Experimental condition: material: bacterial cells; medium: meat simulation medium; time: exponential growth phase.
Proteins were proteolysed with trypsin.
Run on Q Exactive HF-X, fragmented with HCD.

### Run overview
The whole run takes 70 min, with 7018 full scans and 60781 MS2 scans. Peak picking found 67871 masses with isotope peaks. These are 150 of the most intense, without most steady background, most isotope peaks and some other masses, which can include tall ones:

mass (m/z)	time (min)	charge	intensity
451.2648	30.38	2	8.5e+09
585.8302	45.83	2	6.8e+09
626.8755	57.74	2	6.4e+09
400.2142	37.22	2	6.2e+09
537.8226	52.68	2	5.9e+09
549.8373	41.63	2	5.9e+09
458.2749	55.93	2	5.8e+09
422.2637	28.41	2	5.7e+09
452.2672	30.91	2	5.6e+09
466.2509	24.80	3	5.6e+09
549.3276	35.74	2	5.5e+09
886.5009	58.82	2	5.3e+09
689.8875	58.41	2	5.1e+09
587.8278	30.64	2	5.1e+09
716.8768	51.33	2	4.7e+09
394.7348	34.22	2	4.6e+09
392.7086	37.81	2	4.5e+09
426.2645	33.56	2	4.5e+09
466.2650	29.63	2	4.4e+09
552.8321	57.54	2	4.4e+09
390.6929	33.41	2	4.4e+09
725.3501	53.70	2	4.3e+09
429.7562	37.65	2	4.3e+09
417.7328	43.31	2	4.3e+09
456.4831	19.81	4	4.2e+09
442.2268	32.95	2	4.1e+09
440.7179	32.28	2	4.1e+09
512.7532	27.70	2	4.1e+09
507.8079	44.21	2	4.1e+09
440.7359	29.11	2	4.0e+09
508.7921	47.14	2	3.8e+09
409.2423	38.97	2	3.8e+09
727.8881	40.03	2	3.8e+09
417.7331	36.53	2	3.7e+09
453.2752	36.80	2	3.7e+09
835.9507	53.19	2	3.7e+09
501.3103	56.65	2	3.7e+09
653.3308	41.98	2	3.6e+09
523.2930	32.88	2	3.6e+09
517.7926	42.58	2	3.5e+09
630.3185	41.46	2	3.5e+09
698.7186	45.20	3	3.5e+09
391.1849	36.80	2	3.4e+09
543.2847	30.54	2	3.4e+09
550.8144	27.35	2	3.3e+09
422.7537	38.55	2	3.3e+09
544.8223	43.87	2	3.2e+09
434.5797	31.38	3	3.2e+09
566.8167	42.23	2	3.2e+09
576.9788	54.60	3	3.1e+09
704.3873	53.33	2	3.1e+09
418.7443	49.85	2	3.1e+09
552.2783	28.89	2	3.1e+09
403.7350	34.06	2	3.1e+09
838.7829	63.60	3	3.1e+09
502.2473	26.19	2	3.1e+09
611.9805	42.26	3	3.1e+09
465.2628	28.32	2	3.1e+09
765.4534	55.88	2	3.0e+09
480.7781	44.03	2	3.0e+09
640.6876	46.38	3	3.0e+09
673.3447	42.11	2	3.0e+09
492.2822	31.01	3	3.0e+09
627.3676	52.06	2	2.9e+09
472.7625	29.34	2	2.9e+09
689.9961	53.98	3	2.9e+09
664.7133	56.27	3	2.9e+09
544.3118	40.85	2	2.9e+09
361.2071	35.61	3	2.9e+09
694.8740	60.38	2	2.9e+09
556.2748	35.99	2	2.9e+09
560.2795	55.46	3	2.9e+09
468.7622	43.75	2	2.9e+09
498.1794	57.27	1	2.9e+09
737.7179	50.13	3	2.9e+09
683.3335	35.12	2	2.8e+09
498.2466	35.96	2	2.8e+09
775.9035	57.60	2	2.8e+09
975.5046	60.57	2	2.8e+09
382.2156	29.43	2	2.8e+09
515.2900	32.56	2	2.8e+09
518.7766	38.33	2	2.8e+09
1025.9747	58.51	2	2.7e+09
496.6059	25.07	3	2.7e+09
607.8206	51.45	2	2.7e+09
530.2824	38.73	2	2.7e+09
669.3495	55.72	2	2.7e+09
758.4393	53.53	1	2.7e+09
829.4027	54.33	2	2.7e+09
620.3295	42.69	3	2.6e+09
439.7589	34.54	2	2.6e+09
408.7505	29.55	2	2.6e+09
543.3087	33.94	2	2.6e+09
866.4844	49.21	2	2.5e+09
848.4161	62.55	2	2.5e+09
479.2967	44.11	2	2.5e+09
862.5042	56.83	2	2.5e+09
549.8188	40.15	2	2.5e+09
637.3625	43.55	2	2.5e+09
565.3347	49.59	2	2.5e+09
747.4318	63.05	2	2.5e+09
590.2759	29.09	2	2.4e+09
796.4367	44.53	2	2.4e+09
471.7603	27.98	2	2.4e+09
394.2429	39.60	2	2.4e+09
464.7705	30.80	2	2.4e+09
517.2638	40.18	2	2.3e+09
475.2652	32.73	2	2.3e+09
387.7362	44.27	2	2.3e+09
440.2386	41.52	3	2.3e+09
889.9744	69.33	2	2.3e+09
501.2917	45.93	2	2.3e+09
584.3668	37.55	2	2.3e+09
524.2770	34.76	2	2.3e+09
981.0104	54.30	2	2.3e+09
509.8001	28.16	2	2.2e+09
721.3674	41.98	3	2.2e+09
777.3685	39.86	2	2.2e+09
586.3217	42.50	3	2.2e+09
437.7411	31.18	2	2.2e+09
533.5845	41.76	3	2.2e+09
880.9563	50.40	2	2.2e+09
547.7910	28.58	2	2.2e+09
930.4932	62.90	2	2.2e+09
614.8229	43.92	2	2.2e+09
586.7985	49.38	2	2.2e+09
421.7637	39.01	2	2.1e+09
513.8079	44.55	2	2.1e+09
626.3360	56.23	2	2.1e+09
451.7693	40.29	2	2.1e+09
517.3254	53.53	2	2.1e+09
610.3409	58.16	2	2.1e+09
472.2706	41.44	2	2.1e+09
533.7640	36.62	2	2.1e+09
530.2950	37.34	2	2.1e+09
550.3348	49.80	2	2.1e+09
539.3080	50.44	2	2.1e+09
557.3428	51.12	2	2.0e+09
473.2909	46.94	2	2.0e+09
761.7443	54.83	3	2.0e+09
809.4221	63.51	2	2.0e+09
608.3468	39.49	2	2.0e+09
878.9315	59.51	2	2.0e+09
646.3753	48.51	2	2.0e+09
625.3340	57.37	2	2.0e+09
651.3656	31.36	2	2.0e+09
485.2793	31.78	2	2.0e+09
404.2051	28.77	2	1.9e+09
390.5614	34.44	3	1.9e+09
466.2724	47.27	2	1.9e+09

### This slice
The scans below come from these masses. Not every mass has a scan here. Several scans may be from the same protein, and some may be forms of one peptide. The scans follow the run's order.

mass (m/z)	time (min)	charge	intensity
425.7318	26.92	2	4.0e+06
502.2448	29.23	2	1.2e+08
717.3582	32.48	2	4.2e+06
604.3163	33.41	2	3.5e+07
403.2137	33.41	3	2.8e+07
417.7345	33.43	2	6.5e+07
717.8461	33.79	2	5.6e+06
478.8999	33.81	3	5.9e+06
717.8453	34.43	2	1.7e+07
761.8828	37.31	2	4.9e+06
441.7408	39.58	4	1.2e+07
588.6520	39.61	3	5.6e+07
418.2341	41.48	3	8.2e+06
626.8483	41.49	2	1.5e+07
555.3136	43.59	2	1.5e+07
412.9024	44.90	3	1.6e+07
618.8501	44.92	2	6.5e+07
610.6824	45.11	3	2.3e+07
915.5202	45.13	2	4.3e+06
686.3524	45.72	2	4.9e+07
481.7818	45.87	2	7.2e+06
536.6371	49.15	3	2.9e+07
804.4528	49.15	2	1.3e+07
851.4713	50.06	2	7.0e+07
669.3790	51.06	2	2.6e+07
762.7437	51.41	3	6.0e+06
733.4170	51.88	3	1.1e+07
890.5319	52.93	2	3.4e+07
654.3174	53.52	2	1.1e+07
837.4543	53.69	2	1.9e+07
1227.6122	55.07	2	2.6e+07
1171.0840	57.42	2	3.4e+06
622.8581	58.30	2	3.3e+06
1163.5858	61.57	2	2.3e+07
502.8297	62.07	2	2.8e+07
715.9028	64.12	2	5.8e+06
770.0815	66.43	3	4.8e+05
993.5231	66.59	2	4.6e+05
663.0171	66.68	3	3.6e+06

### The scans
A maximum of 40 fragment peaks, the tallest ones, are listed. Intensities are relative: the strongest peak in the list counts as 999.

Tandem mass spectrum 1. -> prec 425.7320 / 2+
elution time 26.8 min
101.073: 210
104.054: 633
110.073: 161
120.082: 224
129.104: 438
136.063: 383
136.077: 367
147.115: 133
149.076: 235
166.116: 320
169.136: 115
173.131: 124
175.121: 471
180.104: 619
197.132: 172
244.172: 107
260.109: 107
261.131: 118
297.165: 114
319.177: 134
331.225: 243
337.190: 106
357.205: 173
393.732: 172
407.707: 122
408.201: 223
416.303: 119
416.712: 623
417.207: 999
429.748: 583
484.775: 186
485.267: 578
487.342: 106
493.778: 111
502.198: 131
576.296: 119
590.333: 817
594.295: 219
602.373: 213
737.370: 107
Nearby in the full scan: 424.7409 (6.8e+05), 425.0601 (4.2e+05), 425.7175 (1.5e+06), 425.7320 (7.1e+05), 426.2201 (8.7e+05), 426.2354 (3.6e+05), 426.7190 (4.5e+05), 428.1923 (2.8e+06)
Marked peaks:
175.12	y1
319.18	y3
590.33	y6
737.37	y7
261.13	b2
197.13	b2-CH4SO
393.73	p-CH4SO(2+)
104.05	Imm-M
First choice: LM(ox)GTISGR
Assignment confidence: 95%
From: DUF1810 family protein (KII88_08590, A0AB35G1K8)

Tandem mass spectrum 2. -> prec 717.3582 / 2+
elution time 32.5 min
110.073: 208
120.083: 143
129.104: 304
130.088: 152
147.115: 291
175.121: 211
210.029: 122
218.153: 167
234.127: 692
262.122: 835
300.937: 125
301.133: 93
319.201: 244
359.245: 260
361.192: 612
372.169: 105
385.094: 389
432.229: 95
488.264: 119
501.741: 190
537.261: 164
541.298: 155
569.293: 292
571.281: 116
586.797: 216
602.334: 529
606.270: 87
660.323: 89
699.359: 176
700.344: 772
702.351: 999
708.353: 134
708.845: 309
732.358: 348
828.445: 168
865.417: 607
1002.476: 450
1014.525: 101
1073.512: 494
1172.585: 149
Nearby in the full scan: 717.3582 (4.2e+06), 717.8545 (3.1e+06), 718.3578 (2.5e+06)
Marked peaks:
147.12	y1
218.15	y2
319.20	y3
702.35	y7
865.42	y8
1002.48	y9
501.74	y9(2+)
1073.51	y10
537.26	y10(2+)
1172.59	y11
586.80	y11(2+)
262.12	b2
361.19	b3
432.23	b4
569.29	b5
732.36	b6
129.10	y1-H2O
130.09	y1-NH3
234.13	a2
541.30	a5
708.35	p-H2O(2+)
708.85	p-NH3(2+)
301.13	internal HY
372.17	internal AHY
110.07	Imm-H
120.08	Imm-F
First choice: NFVAHYPNGDTAK
Assignment confidence: 90%
From: DUF1810 family protein (KII88_08590, A0AB35G1K8)

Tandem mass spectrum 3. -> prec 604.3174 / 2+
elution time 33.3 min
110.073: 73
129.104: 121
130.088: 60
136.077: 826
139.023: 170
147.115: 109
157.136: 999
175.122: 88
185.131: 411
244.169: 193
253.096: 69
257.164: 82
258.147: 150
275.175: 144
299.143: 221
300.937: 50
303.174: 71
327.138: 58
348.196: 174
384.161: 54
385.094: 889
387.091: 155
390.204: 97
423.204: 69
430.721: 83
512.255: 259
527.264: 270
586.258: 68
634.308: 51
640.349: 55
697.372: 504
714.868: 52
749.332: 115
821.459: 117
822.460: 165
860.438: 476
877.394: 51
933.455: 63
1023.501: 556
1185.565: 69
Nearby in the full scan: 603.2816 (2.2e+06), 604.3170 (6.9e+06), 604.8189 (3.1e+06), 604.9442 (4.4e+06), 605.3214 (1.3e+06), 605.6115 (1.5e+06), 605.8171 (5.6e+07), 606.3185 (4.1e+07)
Marked peaks:
147.12	y1
275.18	y2
390.20	y3
527.26	y4
640.35	y5
697.37	y6
860.44	y7
430.72	y7(2+)
1023.50	y8
512.26	y8(2+)
185.13	b2
348.20	b3
933.46	b8
129.10	y1-H2O
130.09	y1-NH3
257.16	y2-H2O
258.15	y2-NH3
157.14	a2
253.10	internal HD
299.14	internal YY-CO
327.14	internal YY
384.16	internal YYG
423.20	internal GIHD
110.07	Imm-H
136.08	Imm-Y
First choice: AIYYGIHDQK
Assignment confidence: 99%
From: DUF1810 family protein (KII88_08590, A0AB35G1K8)

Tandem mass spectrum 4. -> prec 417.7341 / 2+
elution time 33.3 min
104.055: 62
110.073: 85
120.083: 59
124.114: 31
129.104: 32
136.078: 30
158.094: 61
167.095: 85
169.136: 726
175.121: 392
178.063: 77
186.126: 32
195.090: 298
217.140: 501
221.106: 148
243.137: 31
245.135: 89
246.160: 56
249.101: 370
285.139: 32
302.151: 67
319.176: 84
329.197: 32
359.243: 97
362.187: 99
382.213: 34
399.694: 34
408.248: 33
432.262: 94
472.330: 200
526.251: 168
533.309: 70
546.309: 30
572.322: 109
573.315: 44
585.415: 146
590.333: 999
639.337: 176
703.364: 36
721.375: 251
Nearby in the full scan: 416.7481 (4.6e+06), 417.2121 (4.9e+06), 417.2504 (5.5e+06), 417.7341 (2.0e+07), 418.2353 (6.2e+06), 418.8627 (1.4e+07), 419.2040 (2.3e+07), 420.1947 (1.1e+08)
Against scan 1, this peptide measures about 16.00 Da lighter. The peaks in common include scan 1's y1, y3 and y6. Moved by the same mass: scan 1's b2 to 245.14, y7 to 721.38.
Marked peaks:
175.12	y1
319.18	y3
432.26	y4
533.31	y5
590.33	y6
721.38	y7
245.14	b2
158.09	y1-NH3
572.32	y6-H2O
703.36	y7-H2O
217.14	a2
104.06	Imm-M
First choice: LMGTISGR
Assignment confidence: 99%
From: DUF1810 family protein (KII88_08590, A0AB35G1K8)

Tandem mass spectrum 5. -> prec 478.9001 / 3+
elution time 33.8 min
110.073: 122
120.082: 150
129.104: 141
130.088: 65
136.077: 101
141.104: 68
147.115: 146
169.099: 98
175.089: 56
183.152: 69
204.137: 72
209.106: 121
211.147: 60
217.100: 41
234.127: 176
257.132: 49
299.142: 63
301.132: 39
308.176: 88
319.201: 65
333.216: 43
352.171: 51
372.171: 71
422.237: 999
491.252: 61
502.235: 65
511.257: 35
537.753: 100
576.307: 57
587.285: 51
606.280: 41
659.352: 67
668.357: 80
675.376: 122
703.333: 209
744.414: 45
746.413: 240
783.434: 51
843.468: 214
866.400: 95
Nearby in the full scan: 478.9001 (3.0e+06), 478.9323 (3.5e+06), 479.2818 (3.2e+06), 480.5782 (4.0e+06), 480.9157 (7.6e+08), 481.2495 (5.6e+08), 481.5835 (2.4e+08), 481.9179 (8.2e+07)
Against scan 2, the neutral mass is about 0.98 Da heavier. The peaks in common include that scan's y1 and y3. Shifted by that mass, divided by the ion's charge: that scan's y7 to 703.33, y8 to 866.40, y9(2+) to 502.24, y10(2+) to 537.75, y11(2+) to 587.29.
Marked peaks:
147.12	y1
319.20	y3
491.25	y5
606.28	y6
703.33	y7
352.17	y7(2+)
866.40	y8
502.24	y9(2+)
537.75	y10(2+)
587.29	y11(2+)
129.10	y1-H2O
130.09	y1-NH3
209.11	y4-NH3(2+)
234.13	a2
308.18	internal VAH
372.17	internal AHY
110.07	Imm-H
120.08	Imm-F
136.08	Imm-Y
First choice: NFVAHYPN(deam)GDTAK
Assignment confidence: 99%
From: DUF1810 family protein (KII88_08590, A0AB35G1K8)

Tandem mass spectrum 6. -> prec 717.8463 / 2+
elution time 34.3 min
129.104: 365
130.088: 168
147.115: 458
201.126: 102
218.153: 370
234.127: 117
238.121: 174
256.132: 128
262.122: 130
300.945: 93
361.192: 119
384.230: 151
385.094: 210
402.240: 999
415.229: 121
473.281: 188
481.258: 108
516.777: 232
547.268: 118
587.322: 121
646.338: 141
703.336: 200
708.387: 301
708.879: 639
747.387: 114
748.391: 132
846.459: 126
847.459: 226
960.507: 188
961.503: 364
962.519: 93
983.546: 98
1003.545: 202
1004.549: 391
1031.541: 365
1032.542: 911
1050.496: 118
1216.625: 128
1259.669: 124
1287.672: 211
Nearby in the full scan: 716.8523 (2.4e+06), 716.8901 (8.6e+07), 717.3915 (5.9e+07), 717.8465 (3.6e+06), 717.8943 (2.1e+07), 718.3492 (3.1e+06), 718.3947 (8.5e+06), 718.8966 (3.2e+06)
Relative to scan 2, the neutral mass is about 0.98 Da heavier. Shared peaks include scan 2's b2, b3, y1 and y2. Shifted by that mass: that scan's y7 to 703.34.
Marked peaks:
147.12	y1
218.15	y2
703.34	y7
262.12	b2
361.19	b3
129.10	y1-H2O
130.09	y1-NH3
201.13	y2-NH3
234.13	a2
First choice: NFVAHYPN(deam)GDTAK
Assignment confidence: 55%
From: DUF1810 family protein (KII88_08590, A0AB35G1K8), if the peptide is right

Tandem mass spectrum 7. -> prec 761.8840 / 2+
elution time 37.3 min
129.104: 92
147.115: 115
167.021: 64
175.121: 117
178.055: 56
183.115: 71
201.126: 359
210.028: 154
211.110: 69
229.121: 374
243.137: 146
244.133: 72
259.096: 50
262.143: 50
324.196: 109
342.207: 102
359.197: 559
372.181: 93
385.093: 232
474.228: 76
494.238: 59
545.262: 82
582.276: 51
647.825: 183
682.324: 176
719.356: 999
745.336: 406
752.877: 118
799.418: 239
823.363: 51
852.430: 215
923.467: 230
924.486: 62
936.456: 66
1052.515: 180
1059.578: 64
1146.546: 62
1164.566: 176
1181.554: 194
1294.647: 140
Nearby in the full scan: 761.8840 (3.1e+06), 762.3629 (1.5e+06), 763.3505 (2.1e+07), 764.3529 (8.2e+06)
Marked peaks:
147.12	y1
262.14	y2
359.20	y3
474.23	y4
545.26	y5
682.32	y6
852.43	y8
923.47	y9
1052.52	y10
1181.55	y11
1294.65	y12
647.83	y12(2+)
229.12	b2
342.21	b3
1164.57	b11
129.10	y1-H2O
244.13	y2-H2O
211.11	b2-H2O
324.20	b3-H2O
1146.55	b11-H2O
201.13	a2
752.88	p-H2O(2+)
243.14	internal LE
259.10	internal EE
372.18	internal LEE
First choice: EVLEEAGIHADPDK
Assignment confidence: 99%
From: DUF1810 family protein (KII88_08590, A0AB35G1K8)

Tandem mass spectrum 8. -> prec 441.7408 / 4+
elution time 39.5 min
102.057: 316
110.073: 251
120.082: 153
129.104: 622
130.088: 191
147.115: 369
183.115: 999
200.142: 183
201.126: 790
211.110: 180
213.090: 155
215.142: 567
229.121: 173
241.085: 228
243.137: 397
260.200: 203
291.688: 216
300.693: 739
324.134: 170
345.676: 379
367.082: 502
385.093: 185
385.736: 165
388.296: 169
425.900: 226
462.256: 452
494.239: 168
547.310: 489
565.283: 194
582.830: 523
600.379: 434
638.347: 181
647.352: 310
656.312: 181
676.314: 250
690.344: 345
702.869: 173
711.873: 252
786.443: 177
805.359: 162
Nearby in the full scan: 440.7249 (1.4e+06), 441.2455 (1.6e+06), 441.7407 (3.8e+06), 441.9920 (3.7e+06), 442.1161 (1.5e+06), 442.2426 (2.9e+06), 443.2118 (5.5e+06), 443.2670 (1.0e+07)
Against scan 7, this peptide measures about 241.18 Da heavier. Shared peaks include scan 7's b2 and y1. Moved by the same mass: that scan's y3 to 600.38 (y5 here), y5 to 786.44 (y7 here).
Marked peaks:
147.12	y1
260.20	y2
388.30	y3
600.38	y5
300.69	y5(2+)
786.44	y7
462.26	y8(2+)
547.31	y10(2+)
582.83	y11(2+)
647.35	y12(2+)
711.87	y13(2+)
229.12	b2
129.10	y1-H2O
130.09	y1-NH3
291.69	y5-H2O(2+)
638.35	y12-H2O(2+)
702.87	y13-H2O(2+)
211.11	b2-H2O
102.06	a1
201.13	a2
213.09	internal DP
215.14	internal LE-CO
243.14	internal LE
324.13	internal HAD
110.07	Imm-H
First choice: EVLEEAGIHADPDKLK
Assignment confidence: 99%
From: DUF1810 family protein (KII88_08590, A0AB35G1K8)

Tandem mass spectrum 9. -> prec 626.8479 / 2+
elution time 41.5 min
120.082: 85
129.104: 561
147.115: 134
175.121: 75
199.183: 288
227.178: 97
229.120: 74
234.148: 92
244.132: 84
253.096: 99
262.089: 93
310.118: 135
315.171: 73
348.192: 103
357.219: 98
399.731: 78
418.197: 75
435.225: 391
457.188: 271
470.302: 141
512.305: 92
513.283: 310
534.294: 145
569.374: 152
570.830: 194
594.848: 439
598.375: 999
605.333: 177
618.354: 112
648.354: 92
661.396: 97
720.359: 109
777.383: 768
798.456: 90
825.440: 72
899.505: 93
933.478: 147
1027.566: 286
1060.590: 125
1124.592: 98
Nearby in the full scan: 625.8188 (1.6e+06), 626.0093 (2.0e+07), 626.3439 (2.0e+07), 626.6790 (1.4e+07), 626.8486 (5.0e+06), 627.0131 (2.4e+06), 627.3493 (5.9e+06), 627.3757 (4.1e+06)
Marked peaks:
175.12	y1
825.44	y6
1124.59	y9
315.17	b3
First choice: KGELLM(ox)IYNR
Assignment confidence: 90%
From: DUF1810 family protein (KII88_08590, A0AB35G1K8)

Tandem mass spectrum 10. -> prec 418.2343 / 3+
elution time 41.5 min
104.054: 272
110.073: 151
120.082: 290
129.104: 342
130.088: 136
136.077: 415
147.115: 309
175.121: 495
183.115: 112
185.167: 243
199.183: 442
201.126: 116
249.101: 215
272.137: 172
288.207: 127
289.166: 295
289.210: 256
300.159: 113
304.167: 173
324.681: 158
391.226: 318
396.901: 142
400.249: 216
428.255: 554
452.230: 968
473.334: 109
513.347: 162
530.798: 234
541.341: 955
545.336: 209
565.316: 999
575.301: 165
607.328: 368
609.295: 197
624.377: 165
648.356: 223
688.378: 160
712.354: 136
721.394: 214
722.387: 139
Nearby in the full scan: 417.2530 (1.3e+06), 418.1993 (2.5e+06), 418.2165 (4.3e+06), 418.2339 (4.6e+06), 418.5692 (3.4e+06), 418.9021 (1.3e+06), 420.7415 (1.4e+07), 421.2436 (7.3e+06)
Marked peaks:
175.12	y1
289.17	y2
452.23	y3
565.32	y4
712.35	y5
428.26	b4
541.34	b5
688.38	b6
272.14	y2-NH3
648.36	y5-CH4SO
624.38	b6-CH4SO
513.35	a5
396.90	p-CH4SO(3+)
300.16	internal GEL
104.05	Imm-M
136.08	Imm-Y
First choice: KGELLM(ox)IYNR
Assignment confidence: 99%
From: DUF1810 family protein (KII88_08590, A0AB35G1K8)

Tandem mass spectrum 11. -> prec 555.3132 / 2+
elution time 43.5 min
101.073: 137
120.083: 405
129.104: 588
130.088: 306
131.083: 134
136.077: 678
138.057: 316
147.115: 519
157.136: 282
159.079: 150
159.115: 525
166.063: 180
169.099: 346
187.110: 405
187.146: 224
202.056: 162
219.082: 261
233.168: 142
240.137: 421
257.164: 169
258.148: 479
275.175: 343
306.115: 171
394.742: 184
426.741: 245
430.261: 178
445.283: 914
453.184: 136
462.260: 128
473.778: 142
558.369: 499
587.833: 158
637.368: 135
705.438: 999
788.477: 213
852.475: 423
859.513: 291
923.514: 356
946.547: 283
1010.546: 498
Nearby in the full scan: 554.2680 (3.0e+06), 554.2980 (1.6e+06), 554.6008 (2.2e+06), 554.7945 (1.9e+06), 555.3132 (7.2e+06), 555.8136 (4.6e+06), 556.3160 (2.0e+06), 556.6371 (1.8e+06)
Marked peaks:
147.12	y1
275.18	y2
445.28	y4
558.37	y5
705.44	y6
852.48	y7
426.74	y7(2+)
923.51	y8
462.26	y8(2+)
1010.55	y9
187.11	b2
258.15	b3
129.10	y1-H2O
130.09	y1-NH3
257.16	y2-H2O
788.48	y7-CH4SO
394.74	y7-CH4SO(2+)
859.51	y8-CH4SO
430.26	y8-CH4SO(2+)
946.55	y9-CH4SO
169.10	b2-H2O
240.14	b3-H2O
159.12	a2
131.08	internal SA-CO
159.08	internal SA
219.08	internal AM(ox)
306.12	internal SAM(ox)
453.18	internal SAM(ox)F
101.07	Imm-Q
120.08	Imm-F
First choice: VSAM(ox)FIGIQK
Assignment confidence: 99%
From: Putative hemin transport system permease protein HrtB (KII88_06095, A0AB35FZY4)

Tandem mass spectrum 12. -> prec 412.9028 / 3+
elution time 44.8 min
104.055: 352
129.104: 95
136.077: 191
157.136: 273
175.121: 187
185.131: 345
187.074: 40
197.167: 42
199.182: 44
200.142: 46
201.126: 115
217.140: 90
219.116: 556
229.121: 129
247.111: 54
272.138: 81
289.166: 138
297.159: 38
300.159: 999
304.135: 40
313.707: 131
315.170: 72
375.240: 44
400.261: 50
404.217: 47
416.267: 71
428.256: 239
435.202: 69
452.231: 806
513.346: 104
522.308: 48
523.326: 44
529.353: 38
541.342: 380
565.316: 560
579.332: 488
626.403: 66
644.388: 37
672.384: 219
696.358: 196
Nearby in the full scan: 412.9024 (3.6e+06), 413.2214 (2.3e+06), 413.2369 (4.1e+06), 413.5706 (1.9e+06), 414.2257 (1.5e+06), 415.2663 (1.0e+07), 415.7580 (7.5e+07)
Relative to scan 10, this peptide measures about 15.99 Da lighter. The peaks in common include scan 10's b4, b5, y1, y2, y3 and y4. Shifted by that mass: scan 10's b6 to 672.38, y5 to 696.36.
Marked peaks:
175.12	y1
289.17	y2
452.23	y3
565.32	y4
696.36	y5
315.17	b3
428.26	b4
541.34	b5
672.38	b6
272.14	y2-NH3
435.20	y3-NH3
297.16	b3-H2O
523.33	b5-H2O
400.26	a4
513.35	a5
644.39	a6
187.07	internal GE
300.16	internal GEL
104.06	Imm-M
136.08	Imm-Y
First choice: KGELLMIYNR
Assignment confidence: 99%
From: DUF1810 family protein (KII88_08590, A0AB35G1K8)

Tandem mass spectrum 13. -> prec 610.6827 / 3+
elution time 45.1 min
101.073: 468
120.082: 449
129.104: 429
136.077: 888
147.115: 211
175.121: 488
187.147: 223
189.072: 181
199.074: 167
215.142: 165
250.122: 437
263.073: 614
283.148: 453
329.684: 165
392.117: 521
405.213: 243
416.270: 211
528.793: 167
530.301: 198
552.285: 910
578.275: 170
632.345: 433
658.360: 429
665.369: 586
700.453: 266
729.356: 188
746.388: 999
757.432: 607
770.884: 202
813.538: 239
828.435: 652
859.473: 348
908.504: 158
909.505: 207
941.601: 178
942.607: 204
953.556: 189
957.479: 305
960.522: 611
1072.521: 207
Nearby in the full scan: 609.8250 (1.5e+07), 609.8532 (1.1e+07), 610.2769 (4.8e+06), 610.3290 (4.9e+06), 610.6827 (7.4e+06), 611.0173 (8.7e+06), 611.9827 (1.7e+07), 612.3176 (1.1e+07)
Marked peaks:
175.12	y1
416.27	y3
632.35	y5
746.39	y6
859.47	y7
960.52	y8
530.30	b5
658.36	b6
329.68	b6(2+)
757.43	b7
729.36	y6-NH3
528.79	y9-NH3(2+)
953.56	b9-H2O
101.07	Imm-Q
First choice: KTNSVQVLTLNSELQR
Assignment confidence: 99%
From: DUF1810 family protein (KII88_08590, A0AB35G1K8)
Likely also present: M(ox)DEYIFTER, charge 2, m/z 610.28; its peaks: b2 263.07, b3 392.12, y3 405.21, y4 552.29, y5 665.37, y6 828.44, y7 957.48

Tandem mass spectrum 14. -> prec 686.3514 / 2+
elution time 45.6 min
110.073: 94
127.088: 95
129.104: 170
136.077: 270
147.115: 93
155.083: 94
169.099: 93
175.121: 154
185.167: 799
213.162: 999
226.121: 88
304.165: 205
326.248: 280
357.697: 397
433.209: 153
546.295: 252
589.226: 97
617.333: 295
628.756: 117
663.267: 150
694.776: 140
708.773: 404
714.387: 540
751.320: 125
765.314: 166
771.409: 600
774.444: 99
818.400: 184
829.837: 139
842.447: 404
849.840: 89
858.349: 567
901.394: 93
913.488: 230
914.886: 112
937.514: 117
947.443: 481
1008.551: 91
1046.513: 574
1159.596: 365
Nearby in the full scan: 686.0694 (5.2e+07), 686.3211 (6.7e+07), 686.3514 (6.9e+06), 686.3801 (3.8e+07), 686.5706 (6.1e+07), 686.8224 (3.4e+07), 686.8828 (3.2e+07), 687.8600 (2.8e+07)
Marked peaks:
147.12	y1
774.44	y7
937.51	y8
1008.55	y9
129.10	y1-H2O
136.08	Imm-Y
First choice: EAYAYLNDATLK
Assignment confidence: 90%
From: DUF1810 family protein (KII88_08590, A0AB35G1K8)

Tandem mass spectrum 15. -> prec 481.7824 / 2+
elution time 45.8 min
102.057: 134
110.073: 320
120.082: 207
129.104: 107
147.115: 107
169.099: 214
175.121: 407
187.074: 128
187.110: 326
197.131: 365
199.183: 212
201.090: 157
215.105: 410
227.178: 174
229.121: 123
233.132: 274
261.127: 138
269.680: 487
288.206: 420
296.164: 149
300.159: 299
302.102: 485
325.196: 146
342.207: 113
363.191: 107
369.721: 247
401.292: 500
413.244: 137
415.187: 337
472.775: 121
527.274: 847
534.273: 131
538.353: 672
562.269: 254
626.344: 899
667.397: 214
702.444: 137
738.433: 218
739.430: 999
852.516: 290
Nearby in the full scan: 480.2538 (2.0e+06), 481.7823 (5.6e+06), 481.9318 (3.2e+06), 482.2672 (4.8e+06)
Marked peaks:
175.12	y1
288.21	y2
401.29	y3
538.35	y4
269.68	y4(2+)
667.40	y5
738.43	y6
369.72	y6(2+)
296.16	b3
562.27	b5
325.20	y5-H2O(2+)
197.13	a2
534.27	a5
472.78	p-H2O(2+)
102.06	Imm-E
110.07	Imm-H
First choice: (pyro)-QIAEHILR
Assignment confidence: 99%
From: Lysophospholipase (KII88_07460, A0AB35G1B5)

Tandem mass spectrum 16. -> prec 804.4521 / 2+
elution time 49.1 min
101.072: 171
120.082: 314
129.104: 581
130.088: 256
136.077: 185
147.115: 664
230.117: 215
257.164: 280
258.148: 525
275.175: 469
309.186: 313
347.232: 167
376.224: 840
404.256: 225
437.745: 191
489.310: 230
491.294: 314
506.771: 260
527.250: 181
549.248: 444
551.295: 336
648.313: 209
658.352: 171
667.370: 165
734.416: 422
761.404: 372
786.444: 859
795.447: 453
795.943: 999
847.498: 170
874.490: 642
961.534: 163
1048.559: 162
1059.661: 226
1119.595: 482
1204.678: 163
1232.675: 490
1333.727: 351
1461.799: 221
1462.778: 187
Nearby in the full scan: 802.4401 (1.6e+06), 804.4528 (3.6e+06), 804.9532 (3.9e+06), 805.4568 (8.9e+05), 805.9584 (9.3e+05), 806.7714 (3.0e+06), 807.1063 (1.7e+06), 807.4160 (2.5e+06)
Marked peaks:
147.12	y1
275.18	y2
376.22	y3
489.31	y4
734.42	y7
847.50	y8
1059.66	y10
549.25	b4
648.31	b5
761.40	b6
874.49	b7
437.75	b7(2+)
1048.56	b9
1119.60	b10
1232.68	b11
1333.73	b12
667.37	b12(2+)
1461.80	b13
129.10	y1-H2O
130.09	y1-NH3
257.16	y2-H2O
258.15	y2-NH3
551.30	b10-H2O(2+)
1204.68	a11
795.45	p-H2O(2+)
795.94	p-NH3(2+)
230.12	internal TQ
101.07	Imm-Q
136.08	Imm-Y
First choice: NRYDVLISSALTQK
Assignment confidence: 99%
From: Putative hemin transport system permease protein HrtB (KII88_06095, A0AB35FZY4)

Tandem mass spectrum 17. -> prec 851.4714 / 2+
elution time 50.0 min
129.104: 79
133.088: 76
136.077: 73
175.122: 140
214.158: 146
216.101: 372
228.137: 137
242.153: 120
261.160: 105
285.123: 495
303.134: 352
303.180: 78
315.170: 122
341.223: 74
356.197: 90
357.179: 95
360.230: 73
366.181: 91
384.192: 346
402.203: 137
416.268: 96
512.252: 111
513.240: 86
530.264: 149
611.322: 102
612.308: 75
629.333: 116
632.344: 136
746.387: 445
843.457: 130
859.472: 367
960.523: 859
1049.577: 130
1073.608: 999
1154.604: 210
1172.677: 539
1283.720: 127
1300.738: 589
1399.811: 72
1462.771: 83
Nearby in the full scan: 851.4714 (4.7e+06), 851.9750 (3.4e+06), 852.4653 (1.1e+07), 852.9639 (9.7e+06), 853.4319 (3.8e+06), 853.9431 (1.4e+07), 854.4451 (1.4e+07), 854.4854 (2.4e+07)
Relative to scan 13, this peptide measures about 128.10 Da lighter. The peaks in common include scan 13's y1, y3, y5, y6, y7 and y8. Shifted by that mass: scan 13's b5 to 402.20 (b4 here), b6 to 530.26 (b5 here), b7 to 629.33 (b6 here).
Marked peaks:
175.12	y1
303.18	y2
416.27	y3
632.34	y5
746.39	y6
859.47	y7
960.52	y8
1073.61	y9
1172.68	y10
1300.74	y11
1399.81	y12
216.10	b2
303.13	b3
402.20	b4
530.26	b5
629.33	b6
1283.72	y11-NH3
285.12	b3-H2O
384.19	b4-H2O
512.25	b5-H2O
513.24	b5-NH3
611.32	b6-H2O
612.31	b6-NH3
228.14	internal VQ
315.17	internal SVQ
First choice: TNSVQVLTLNSELQR
Assignment confidence: 99%
From: DUF1810 family protein (KII88_08590, A0AB35G1K8)
Likely also present: QIVENAGFEGSVIVNK, charge 2, m/z 852.46; its peaks: b2 242.15, y2 261.16, b3 341.22, y3 360.23, y10 1049.58, y14 1462.77

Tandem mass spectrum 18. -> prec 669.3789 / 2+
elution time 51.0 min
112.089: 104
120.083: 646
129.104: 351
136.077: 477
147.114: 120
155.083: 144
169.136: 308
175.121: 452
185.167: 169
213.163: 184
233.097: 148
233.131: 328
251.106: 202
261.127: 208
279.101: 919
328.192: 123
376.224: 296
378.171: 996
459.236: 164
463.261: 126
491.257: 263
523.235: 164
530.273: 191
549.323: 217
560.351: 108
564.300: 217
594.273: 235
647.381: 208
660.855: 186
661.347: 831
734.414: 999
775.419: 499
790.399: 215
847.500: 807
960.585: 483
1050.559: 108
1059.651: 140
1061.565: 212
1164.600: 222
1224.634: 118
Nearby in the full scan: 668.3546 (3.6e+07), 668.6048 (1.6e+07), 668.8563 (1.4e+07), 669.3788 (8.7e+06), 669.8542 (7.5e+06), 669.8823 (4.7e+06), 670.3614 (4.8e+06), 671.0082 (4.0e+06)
Relative to scan 16, this peptide measures about 270.15 Da lighter. Recurring here: scan 16's y1, y3, y7, y8 and y10. Shifted by that mass: that scan's b4 to 279.10 (b2 here), b5 to 378.17 (b3 here), b6 to 491.26 (b4 here).
Marked peaks:
147.11	y1
376.22	y3
560.35	y5
647.38	y6
734.41	y7
847.50	y8
960.59	y9
1059.65	y10
279.10	b2
378.17	b3
491.26	b4
129.10	y1-H2O
251.11	a2
463.26	a4
185.17	internal VL-CO
213.16	internal VL
328.19	internal DVL
136.08	Imm-Y
First choice: YDVLISSALTQK
Assignment confidence: 99%
From: Putative hemin transport system permease protein HrtB (KII88_06095, A0AB35FZY4)

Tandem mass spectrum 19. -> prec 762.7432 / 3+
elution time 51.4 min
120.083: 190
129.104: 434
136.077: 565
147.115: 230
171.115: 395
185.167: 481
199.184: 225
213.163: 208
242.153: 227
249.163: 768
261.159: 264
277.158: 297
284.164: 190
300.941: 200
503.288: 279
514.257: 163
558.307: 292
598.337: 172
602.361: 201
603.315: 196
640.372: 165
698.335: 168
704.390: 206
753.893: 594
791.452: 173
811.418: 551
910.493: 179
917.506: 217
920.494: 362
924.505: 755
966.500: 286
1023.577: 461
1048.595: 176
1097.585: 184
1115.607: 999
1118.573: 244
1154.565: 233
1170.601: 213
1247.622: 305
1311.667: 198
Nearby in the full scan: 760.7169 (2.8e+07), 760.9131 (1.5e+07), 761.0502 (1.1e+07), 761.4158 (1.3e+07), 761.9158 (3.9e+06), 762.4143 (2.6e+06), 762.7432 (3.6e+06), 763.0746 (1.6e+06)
Marked peaks:
147.12	y1
261.16	y2
503.29	y4
602.36	y5
917.51	y8
1115.61	y10
558.31	y10(2+)
811.42	b7
924.51	b8
1023.58	b9
1170.60	b10
129.10	y1-H2O
199.18	a2
171.12	internal IG
185.17	internal LV-CO
213.16	internal LV
514.26	internal PTTDV
120.08	Imm-F
First choice: IIGHNFELVM(ox)PTTDVVIENK selected as M+1
Assignment confidence: 90%
From: DUF1810 family protein (KII88_08590, A0AB35G1K8)

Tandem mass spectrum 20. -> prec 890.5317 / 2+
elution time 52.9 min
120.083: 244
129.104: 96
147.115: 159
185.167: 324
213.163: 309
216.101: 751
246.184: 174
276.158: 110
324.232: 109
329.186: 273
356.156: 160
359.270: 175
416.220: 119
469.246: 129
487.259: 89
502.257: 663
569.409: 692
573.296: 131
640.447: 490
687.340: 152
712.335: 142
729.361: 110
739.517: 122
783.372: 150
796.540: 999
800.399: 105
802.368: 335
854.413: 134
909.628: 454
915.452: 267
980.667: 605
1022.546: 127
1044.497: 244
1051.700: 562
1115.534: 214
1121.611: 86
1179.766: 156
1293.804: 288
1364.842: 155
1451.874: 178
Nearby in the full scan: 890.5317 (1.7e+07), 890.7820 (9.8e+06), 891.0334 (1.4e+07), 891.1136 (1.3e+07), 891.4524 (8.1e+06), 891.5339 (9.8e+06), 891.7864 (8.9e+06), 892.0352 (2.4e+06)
Marked peaks:
147.12	y1
246.18	y2
359.27	y3
569.41	y5
640.45	y6
739.52	y7
796.54	y8
909.63	y9
980.67	y10
1051.70	y11
1179.77	y12
1293.80	y13
1364.84	y14
1451.87	y15
216.10	b2
329.19	b3
416.22	b4
487.26	b5
729.36	b7
800.40	b8
129.10	y1-H2O
469.25	b5-H2O
712.34	b7-NH3
783.37	b8-NH3
854.41	b9-NH3
185.17	internal IV-CO
213.16	internal IV
324.23	internal PII
First choice: TNLSANQAAIGVAPIIVK
Assignment confidence: 99%
From: Putative hemin transport system permease protein HrtB (KII88_06095, A0AB35FZY4)

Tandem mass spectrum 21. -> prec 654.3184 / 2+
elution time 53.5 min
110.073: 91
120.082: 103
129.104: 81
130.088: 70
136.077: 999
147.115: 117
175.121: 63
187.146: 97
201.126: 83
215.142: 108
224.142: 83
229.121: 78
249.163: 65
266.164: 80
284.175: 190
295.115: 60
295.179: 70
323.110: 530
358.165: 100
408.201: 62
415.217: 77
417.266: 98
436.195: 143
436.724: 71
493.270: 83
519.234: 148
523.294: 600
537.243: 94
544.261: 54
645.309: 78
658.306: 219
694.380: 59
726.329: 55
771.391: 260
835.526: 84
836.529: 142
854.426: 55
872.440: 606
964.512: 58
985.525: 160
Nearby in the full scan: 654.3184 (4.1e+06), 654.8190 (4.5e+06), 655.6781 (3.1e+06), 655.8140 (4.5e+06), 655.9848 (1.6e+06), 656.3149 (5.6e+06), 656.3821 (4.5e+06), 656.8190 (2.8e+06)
Marked peaks:
147.12	y1
284.18	y2
415.22	y3
544.26	y4
658.31	y5
771.39	y6
872.44	y7
436.72	y7(2+)
985.53	y8
493.27	y8(2+)
323.11	b2
436.20	b3
537.24	b4
129.10	y1-H2O
130.09	y1-NH3
266.16	y2-H2O
854.43	y7-H2O
519.23	b4-H2O
295.12	a2
408.20	a3
645.31	p-H2O(2+)
187.15	internal LT-CO
215.14	internal LT
110.07	Imm-H
136.08	Imm-Y
First choice: (fo)-MYLTLNEMHK
Assignment confidence: 85%
From: Putative hemin transport system permease protein HrtB (KII88_06095, A0AB35FZY4)

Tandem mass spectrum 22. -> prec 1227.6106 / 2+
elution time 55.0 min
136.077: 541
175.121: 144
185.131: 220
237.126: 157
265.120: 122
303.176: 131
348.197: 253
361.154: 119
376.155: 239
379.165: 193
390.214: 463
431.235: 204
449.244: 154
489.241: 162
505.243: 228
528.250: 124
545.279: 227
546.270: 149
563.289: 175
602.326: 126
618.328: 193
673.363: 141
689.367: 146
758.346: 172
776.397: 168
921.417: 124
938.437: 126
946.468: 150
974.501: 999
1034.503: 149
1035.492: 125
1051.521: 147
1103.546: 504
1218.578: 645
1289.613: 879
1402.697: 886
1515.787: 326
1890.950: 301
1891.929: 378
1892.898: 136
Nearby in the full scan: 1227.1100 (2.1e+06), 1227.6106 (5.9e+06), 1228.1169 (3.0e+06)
Marked peaks: none
First choice: not identified

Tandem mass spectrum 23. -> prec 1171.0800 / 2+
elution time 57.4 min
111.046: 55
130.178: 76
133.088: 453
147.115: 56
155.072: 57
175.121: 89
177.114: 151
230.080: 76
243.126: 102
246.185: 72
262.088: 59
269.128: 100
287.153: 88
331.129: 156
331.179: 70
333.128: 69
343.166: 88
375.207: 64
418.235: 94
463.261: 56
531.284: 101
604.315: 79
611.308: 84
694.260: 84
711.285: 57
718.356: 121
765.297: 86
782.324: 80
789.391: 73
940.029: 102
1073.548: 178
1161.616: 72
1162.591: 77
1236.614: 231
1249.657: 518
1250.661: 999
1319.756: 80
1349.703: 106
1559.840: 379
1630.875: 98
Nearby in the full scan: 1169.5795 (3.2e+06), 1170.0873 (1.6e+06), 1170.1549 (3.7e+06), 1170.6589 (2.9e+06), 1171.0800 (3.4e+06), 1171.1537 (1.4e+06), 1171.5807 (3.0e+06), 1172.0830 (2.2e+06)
Marked peaks:
147.12	y1
246.19	y2
418.24	y4
604.32	y5
718.36	y6
789.39	y7
1073.55	y10
1236.61	y11
1349.70	y12
1559.84	y14
1630.88	y15
711.29	b6
782.32	b7
269.13	b3-H2O
694.26	b6-NH3
765.30	b7-NH3
333.13	internal NM(ox)A
First choice: NATYNM(ox)APIIYGNLANWGDVK
Assignment confidence: 99%
From: Putative hemin transport system permease protein HrtB (KII88_06095, A0AB35FZY4)

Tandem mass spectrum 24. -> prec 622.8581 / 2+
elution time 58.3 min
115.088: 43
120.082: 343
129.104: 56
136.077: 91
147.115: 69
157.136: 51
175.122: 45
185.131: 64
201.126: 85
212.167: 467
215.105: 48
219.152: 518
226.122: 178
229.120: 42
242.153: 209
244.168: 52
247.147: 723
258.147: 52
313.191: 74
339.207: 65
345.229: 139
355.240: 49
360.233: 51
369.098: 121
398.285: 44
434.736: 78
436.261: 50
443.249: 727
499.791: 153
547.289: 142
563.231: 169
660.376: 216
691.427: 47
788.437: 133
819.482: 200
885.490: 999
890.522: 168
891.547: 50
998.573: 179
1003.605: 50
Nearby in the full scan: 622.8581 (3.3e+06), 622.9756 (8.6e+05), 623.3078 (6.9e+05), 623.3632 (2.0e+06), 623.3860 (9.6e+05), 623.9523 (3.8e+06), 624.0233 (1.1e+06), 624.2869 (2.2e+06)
Marked peaks:
175.12	y1
345.23	y3
547.29	y5
660.38	y6
788.44	y7
885.49	y8
443.25	y8(2+)
998.57	y9
499.79	y9(2+)
247.15	b2
360.23	b3
434.74	y8-NH3(2+)
219.15	a2
201.13	internal LS
226.12	internal PQ
229.12	internal DL
242.15	internal QL
339.21	internal LPQ
120.08	Imm-F
First choice: FVLPQLSDLGR
Assignment confidence: 99%
From: DUF1810 family protein (KII88_08590, A0AB35G1K8)

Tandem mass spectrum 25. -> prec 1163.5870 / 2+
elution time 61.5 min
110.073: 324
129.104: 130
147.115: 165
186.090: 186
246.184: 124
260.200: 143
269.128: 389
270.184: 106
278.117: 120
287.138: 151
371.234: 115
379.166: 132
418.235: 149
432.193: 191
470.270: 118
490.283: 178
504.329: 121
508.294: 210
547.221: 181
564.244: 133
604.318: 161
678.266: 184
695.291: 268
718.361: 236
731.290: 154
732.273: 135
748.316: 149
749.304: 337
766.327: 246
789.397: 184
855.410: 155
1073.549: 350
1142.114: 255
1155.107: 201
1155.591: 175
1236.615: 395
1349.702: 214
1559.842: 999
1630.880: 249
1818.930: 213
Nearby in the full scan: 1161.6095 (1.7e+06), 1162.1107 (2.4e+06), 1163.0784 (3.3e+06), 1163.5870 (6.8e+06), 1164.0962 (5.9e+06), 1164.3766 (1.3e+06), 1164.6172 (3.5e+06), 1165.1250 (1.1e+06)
Marked peaks:
147.12	y1
246.18	y2
418.24	y4
604.32	y5
718.36	y6
789.40	y7
1073.55	y10
1236.62	y11
1349.70	y12
1559.84	y14
1630.88	y15
186.09	b2
287.14	b3
564.24	b5
695.29	b6
766.33	b7
129.10	y1-H2O
269.13	b3-H2O
432.19	b4-H2O
547.22	b5-NH3
678.27	b6-NH3
748.32	b7-H2O
749.30	b7-NH3
278.12	internal YN
379.17	internal TYN
First choice: NATYNMAPIIYGNLANWGDVK selected as M+1
Assignment confidence: 99%
From: Putative hemin transport system permease protein HrtB (KII88_06095, A0AB35FZY4)

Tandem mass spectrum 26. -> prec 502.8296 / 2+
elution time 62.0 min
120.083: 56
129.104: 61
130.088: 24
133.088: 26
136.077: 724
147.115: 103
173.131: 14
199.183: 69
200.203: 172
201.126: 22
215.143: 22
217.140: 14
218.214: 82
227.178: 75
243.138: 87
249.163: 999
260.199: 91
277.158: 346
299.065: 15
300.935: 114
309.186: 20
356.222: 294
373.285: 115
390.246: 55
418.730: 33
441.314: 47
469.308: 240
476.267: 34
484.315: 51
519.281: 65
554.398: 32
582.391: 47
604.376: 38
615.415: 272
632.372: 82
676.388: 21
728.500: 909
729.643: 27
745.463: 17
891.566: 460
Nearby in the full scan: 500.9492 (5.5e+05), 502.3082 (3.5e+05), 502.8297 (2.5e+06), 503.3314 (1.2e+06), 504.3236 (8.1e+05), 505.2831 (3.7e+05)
Marked peaks:
147.12	y1
260.20	y2
373.29	y3
615.42	y5
728.50	y6
891.57	y7
277.16	b2
390.25	b3
632.37	b5
745.46	b6
129.10	y1-H2O
130.09	y1-NH3
484.32	y4-H2O
249.16	a2
604.38	a5
199.18	internal LL-CO
215.14	internal LE-CO
227.18	internal LL
243.14	internal LE
356.22	internal LLE
469.31	internal LLEL
136.08	Imm-Y
First choice: IYLLELIK
Assignment confidence: 99%
From: Lysophospholipase (KII88_07460, A0AB35G1B5)

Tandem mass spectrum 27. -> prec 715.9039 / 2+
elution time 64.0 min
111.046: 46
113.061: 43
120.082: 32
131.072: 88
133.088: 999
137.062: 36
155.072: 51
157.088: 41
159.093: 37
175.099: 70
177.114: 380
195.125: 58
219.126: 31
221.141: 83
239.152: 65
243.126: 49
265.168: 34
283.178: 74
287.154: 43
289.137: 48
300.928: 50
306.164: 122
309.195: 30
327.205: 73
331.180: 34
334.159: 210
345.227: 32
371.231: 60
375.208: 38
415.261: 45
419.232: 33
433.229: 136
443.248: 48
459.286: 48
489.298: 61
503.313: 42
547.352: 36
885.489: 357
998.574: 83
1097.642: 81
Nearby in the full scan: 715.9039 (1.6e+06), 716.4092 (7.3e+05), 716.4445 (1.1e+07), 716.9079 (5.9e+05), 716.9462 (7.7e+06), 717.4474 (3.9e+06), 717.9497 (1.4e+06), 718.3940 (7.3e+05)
Compared with scan 24, the neutral mass is about 186.09 Da heavier. The peaks in common include scan 24's y3, y8, y8(2+) and y9. Shifted by that mass: that scan's b2 to 433.23 (b3 here).
Marked peaks:
345.23	y3
885.49	y8
443.25	y8(2+)
998.57	y9
1097.64	y10
334.16	b2
433.23	b3
306.16	a2
120.08	Imm-F
159.09	Imm-W
First choice: WFVLPQLSDLGR
Assignment confidence: 65%
From: DUF1810 family protein (KII88_08590, A0AB35G1K8), if the peptide is right

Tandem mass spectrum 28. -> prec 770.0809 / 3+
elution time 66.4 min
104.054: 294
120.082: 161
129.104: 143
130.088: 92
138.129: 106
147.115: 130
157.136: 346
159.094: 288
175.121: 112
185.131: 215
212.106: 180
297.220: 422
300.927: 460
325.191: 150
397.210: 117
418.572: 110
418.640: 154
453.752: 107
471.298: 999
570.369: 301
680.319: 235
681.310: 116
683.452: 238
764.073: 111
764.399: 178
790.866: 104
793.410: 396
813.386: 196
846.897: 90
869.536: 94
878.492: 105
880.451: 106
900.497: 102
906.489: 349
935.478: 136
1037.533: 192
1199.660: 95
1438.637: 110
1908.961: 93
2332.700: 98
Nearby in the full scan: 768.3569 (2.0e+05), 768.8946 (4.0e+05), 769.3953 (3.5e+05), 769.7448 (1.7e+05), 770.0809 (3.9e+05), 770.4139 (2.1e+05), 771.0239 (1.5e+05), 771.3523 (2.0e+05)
Marked peaks:
147.12	y1
471.30	y4
570.37	y5
683.45	y6
869.54	y7
1199.66	y10
680.32	b5
793.41	b6
397.21	b6(2+)
906.49	b7
453.75	b7(2+)
1037.53	b8
129.10	y1-H2O
130.09	y1-NH3
764.07	p-NH3(3+)
212.11	internal PN
325.19	internal PNL
104.05	Imm-M
120.08	Imm-F
159.09	Imm-W
First choice: RFDNFIIMATDNWIVPNLK selected as M+1
Assignment confidence: 98%
From: Lysophospholipase (KII88_07460, A0AB35G1B5)

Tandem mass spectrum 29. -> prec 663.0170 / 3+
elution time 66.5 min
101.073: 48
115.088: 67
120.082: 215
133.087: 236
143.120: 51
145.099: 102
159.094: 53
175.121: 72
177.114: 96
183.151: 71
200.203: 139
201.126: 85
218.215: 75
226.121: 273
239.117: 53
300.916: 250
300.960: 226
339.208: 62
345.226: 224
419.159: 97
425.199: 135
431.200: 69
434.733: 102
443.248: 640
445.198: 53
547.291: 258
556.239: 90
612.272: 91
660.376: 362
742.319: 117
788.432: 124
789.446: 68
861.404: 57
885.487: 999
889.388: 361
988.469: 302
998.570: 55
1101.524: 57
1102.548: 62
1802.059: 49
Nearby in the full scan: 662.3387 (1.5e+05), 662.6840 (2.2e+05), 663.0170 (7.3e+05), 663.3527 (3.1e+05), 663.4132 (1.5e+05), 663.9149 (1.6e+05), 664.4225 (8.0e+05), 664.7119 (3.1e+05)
Marked peaks:
175.12	y1
345.23	y3
547.29	y5
660.38	y6
788.43	y7
885.49	y8
443.25	y8(2+)
998.57	y9
239.12	b2
425.20	b3
556.24	b4
742.32	b5
889.39	b6
445.20	b6(2+)
988.47	b7
1101.52	b8
434.73	y8-NH3(2+)
201.13	internal LS
226.12	internal PQ
339.21	internal LPQ
101.07	Imm-Q
120.08	Imm-F
159.09	Imm-W
First choice: THWMWFVLPQLSDLGR selected as M+1
Assignment confidence: 99%
From: DUF1810 family protein (KII88_08590, A0AB35G1K8)

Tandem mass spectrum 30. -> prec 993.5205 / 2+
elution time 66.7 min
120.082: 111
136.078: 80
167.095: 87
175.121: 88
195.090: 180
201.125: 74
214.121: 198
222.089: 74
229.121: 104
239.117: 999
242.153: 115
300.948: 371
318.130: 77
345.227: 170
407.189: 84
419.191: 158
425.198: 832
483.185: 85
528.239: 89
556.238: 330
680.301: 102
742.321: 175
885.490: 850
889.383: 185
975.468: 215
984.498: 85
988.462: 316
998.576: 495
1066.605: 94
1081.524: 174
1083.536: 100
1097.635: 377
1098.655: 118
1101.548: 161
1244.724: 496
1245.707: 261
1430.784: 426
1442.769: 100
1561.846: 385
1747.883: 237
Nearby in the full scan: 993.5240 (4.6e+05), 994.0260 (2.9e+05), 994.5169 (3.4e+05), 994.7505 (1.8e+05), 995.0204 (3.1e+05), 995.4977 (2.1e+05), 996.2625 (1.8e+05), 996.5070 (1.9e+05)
Against scan 24, the neutral mass is about 741.32 Da heavier. Shared peaks include scan 24's y1, y3, y8 and y9. Moved by the same mass: scan 24's b2 to 988.46 (b7 here), b3 to 1101.55 (b8 here).
Marked peaks:
175.12	y1
345.23	y3
885.49	y8
998.58	y9
1097.64	y10
1244.72	y11
1430.78	y12
1561.85	y13
239.12	b2
425.20	b3
556.24	b4
742.32	b5
889.38	b6
988.46	b7
1101.55	b8
407.19	b3-H2O
1083.54	b8-H2O
201.13	internal LS
229.12	internal DL
242.15	internal QL
318.13	internal WM
120.08	Imm-F
First choice: THWMWFVLPQLSDLGR
Assignment confidence: 99%
From: DUF1810 family protein (KII88_08590, A0AB35G1K8)

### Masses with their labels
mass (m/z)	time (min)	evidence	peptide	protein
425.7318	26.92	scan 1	LM(ox)GTISGR	DUF1810 family protein (A0AB35G1K8)
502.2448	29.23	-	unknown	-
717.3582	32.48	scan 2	NFVAHYPNGDTAK	DUF1810 family protein (A0AB35G1K8)
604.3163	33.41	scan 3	AIYYGIHDQK	DUF1810 family protein (A0AB35G1K8)
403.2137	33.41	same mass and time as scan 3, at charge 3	AIYYGIHDQK	DUF1810 family protein (A0AB35G1K8)
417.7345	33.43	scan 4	LMGTISGR	DUF1810 family protein (A0AB35G1K8)
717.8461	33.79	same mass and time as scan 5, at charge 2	NFVAHYPN(deam)GDTAK	DUF1810 family protein (A0AB35G1K8)
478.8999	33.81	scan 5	NFVAHYPN(deam)GDTAK	DUF1810 family protein (A0AB35G1K8)
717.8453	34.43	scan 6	NFVAHYPN(deam)GDTAK (uncertain)	DUF1810 family protein (A0AB35G1K8), if the peptide is right
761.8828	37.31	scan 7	EVLEEAGIHADPDK	DUF1810 family protein (A0AB35G1K8)
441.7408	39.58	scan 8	EVLEEAGIHADPDKLK	DUF1810 family protein (A0AB35G1K8)
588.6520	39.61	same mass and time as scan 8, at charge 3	EVLEEAGIHADPDKLK	DUF1810 family protein (A0AB35G1K8)
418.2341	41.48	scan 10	KGELLM(ox)IYNR	DUF1810 family protein (A0AB35G1K8)
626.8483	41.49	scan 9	KGELLM(ox)IYNR	DUF1810 family protein (A0AB35G1K8)
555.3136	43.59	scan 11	VSAM(ox)FIGIQK	Putative hemin transport system permease protein HrtB (A0AB35FZY4)
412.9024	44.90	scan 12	KGELLMIYNR	DUF1810 family protein (A0AB35G1K8)
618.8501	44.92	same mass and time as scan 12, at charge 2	KGELLMIYNR	DUF1810 family protein (A0AB35G1K8)
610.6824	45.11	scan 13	KTNSVQVLTLNSELQR	DUF1810 family protein (A0AB35G1K8)
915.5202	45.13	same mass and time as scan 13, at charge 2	KTNSVQVLTLNSELQR	DUF1810 family protein (A0AB35G1K8)
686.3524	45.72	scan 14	EAYAYLNDATLK	DUF1810 family protein (A0AB35G1K8)
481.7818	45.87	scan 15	(pyro)-QIAEHILR	Lysophospholipase (A0AB35G1B5)
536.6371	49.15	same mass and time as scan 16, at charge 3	NRYDVLISSALTQK	Putative hemin transport system permease protein HrtB (A0AB35FZY4)
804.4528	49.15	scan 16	NRYDVLISSALTQK	Putative hemin transport system permease protein HrtB (A0AB35FZY4)
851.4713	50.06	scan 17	TNSVQVLTLNSELQR	DUF1810 family protein (A0AB35G1K8)
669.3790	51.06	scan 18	YDVLISSALTQK	Putative hemin transport system permease protein HrtB (A0AB35FZY4)
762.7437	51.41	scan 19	IIGHNFELVM(ox)PTTDVVIENK selected as M+1	DUF1810 family protein (A0AB35G1K8)
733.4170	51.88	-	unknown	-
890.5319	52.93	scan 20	TNLSANQAAIGVAPIIVK	Putative hemin transport system permease protein HrtB (A0AB35FZY4)
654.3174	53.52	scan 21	(fo)-MYLTLNEMHK	Putative hemin transport system permease protein HrtB (A0AB35FZY4)
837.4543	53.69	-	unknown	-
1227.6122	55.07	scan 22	unknown	-
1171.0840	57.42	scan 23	NATYNM(ox)APIIYGNLANWGDVK	Putative hemin transport system permease protein HrtB (A0AB35FZY4)
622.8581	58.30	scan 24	FVLPQLSDLGR	DUF1810 family protein (A0AB35G1K8)
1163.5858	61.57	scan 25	NATYNMAPIIYGNLANWGDVK selected as M+1	Putative hemin transport system permease protein HrtB (A0AB35FZY4)
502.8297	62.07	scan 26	IYLLELIK	Lysophospholipase (A0AB35G1B5)
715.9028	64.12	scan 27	WFVLPQLSDLGR (uncertain)	DUF1810 family protein (A0AB35G1K8), if the peptide is right
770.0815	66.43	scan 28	RFDNFIIMATDNWIVPNLK selected as M+1	Lysophospholipase (A0AB35G1B5)
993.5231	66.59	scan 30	THWMWFVLPQLSDLGR	DUF1810 family protein (A0AB35G1K8)
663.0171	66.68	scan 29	THWMWFVLPQLSDLGR selected as M+1	DUF1810 family protein (A0AB35G1K8)

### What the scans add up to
- Scans 1, 2, 3, 4, 5, 7, 8, 9, 10, 12, 13, 14, 17, 19, 24, 29 and 30: 12 peptides of DUF1810 family protein (KII88_08590, A0AB35G1K8). These scans cover residues 14-43, 68-104, 159-174, 203-218 and 222-243 of its 310 residues. Scans 6 and 27 may belong here too.
- Scans 11, 16, 18, 20, 21, 23 and 25: 6 peptides of Putative hemin transport system permease protein HrtB (KII88_06095, A0AB35FZY4). These scans cover residues 1-10, 78-95, 101-110, 128-141 and 166-186 of its 351 residues.
- Scans 15, 26 and 28: 3 peptides of Lysophospholipase (KII88_07460, A0AB35G1B5). These scans cover residues 226-233, 260-278 and 288-295 of its 297 residues.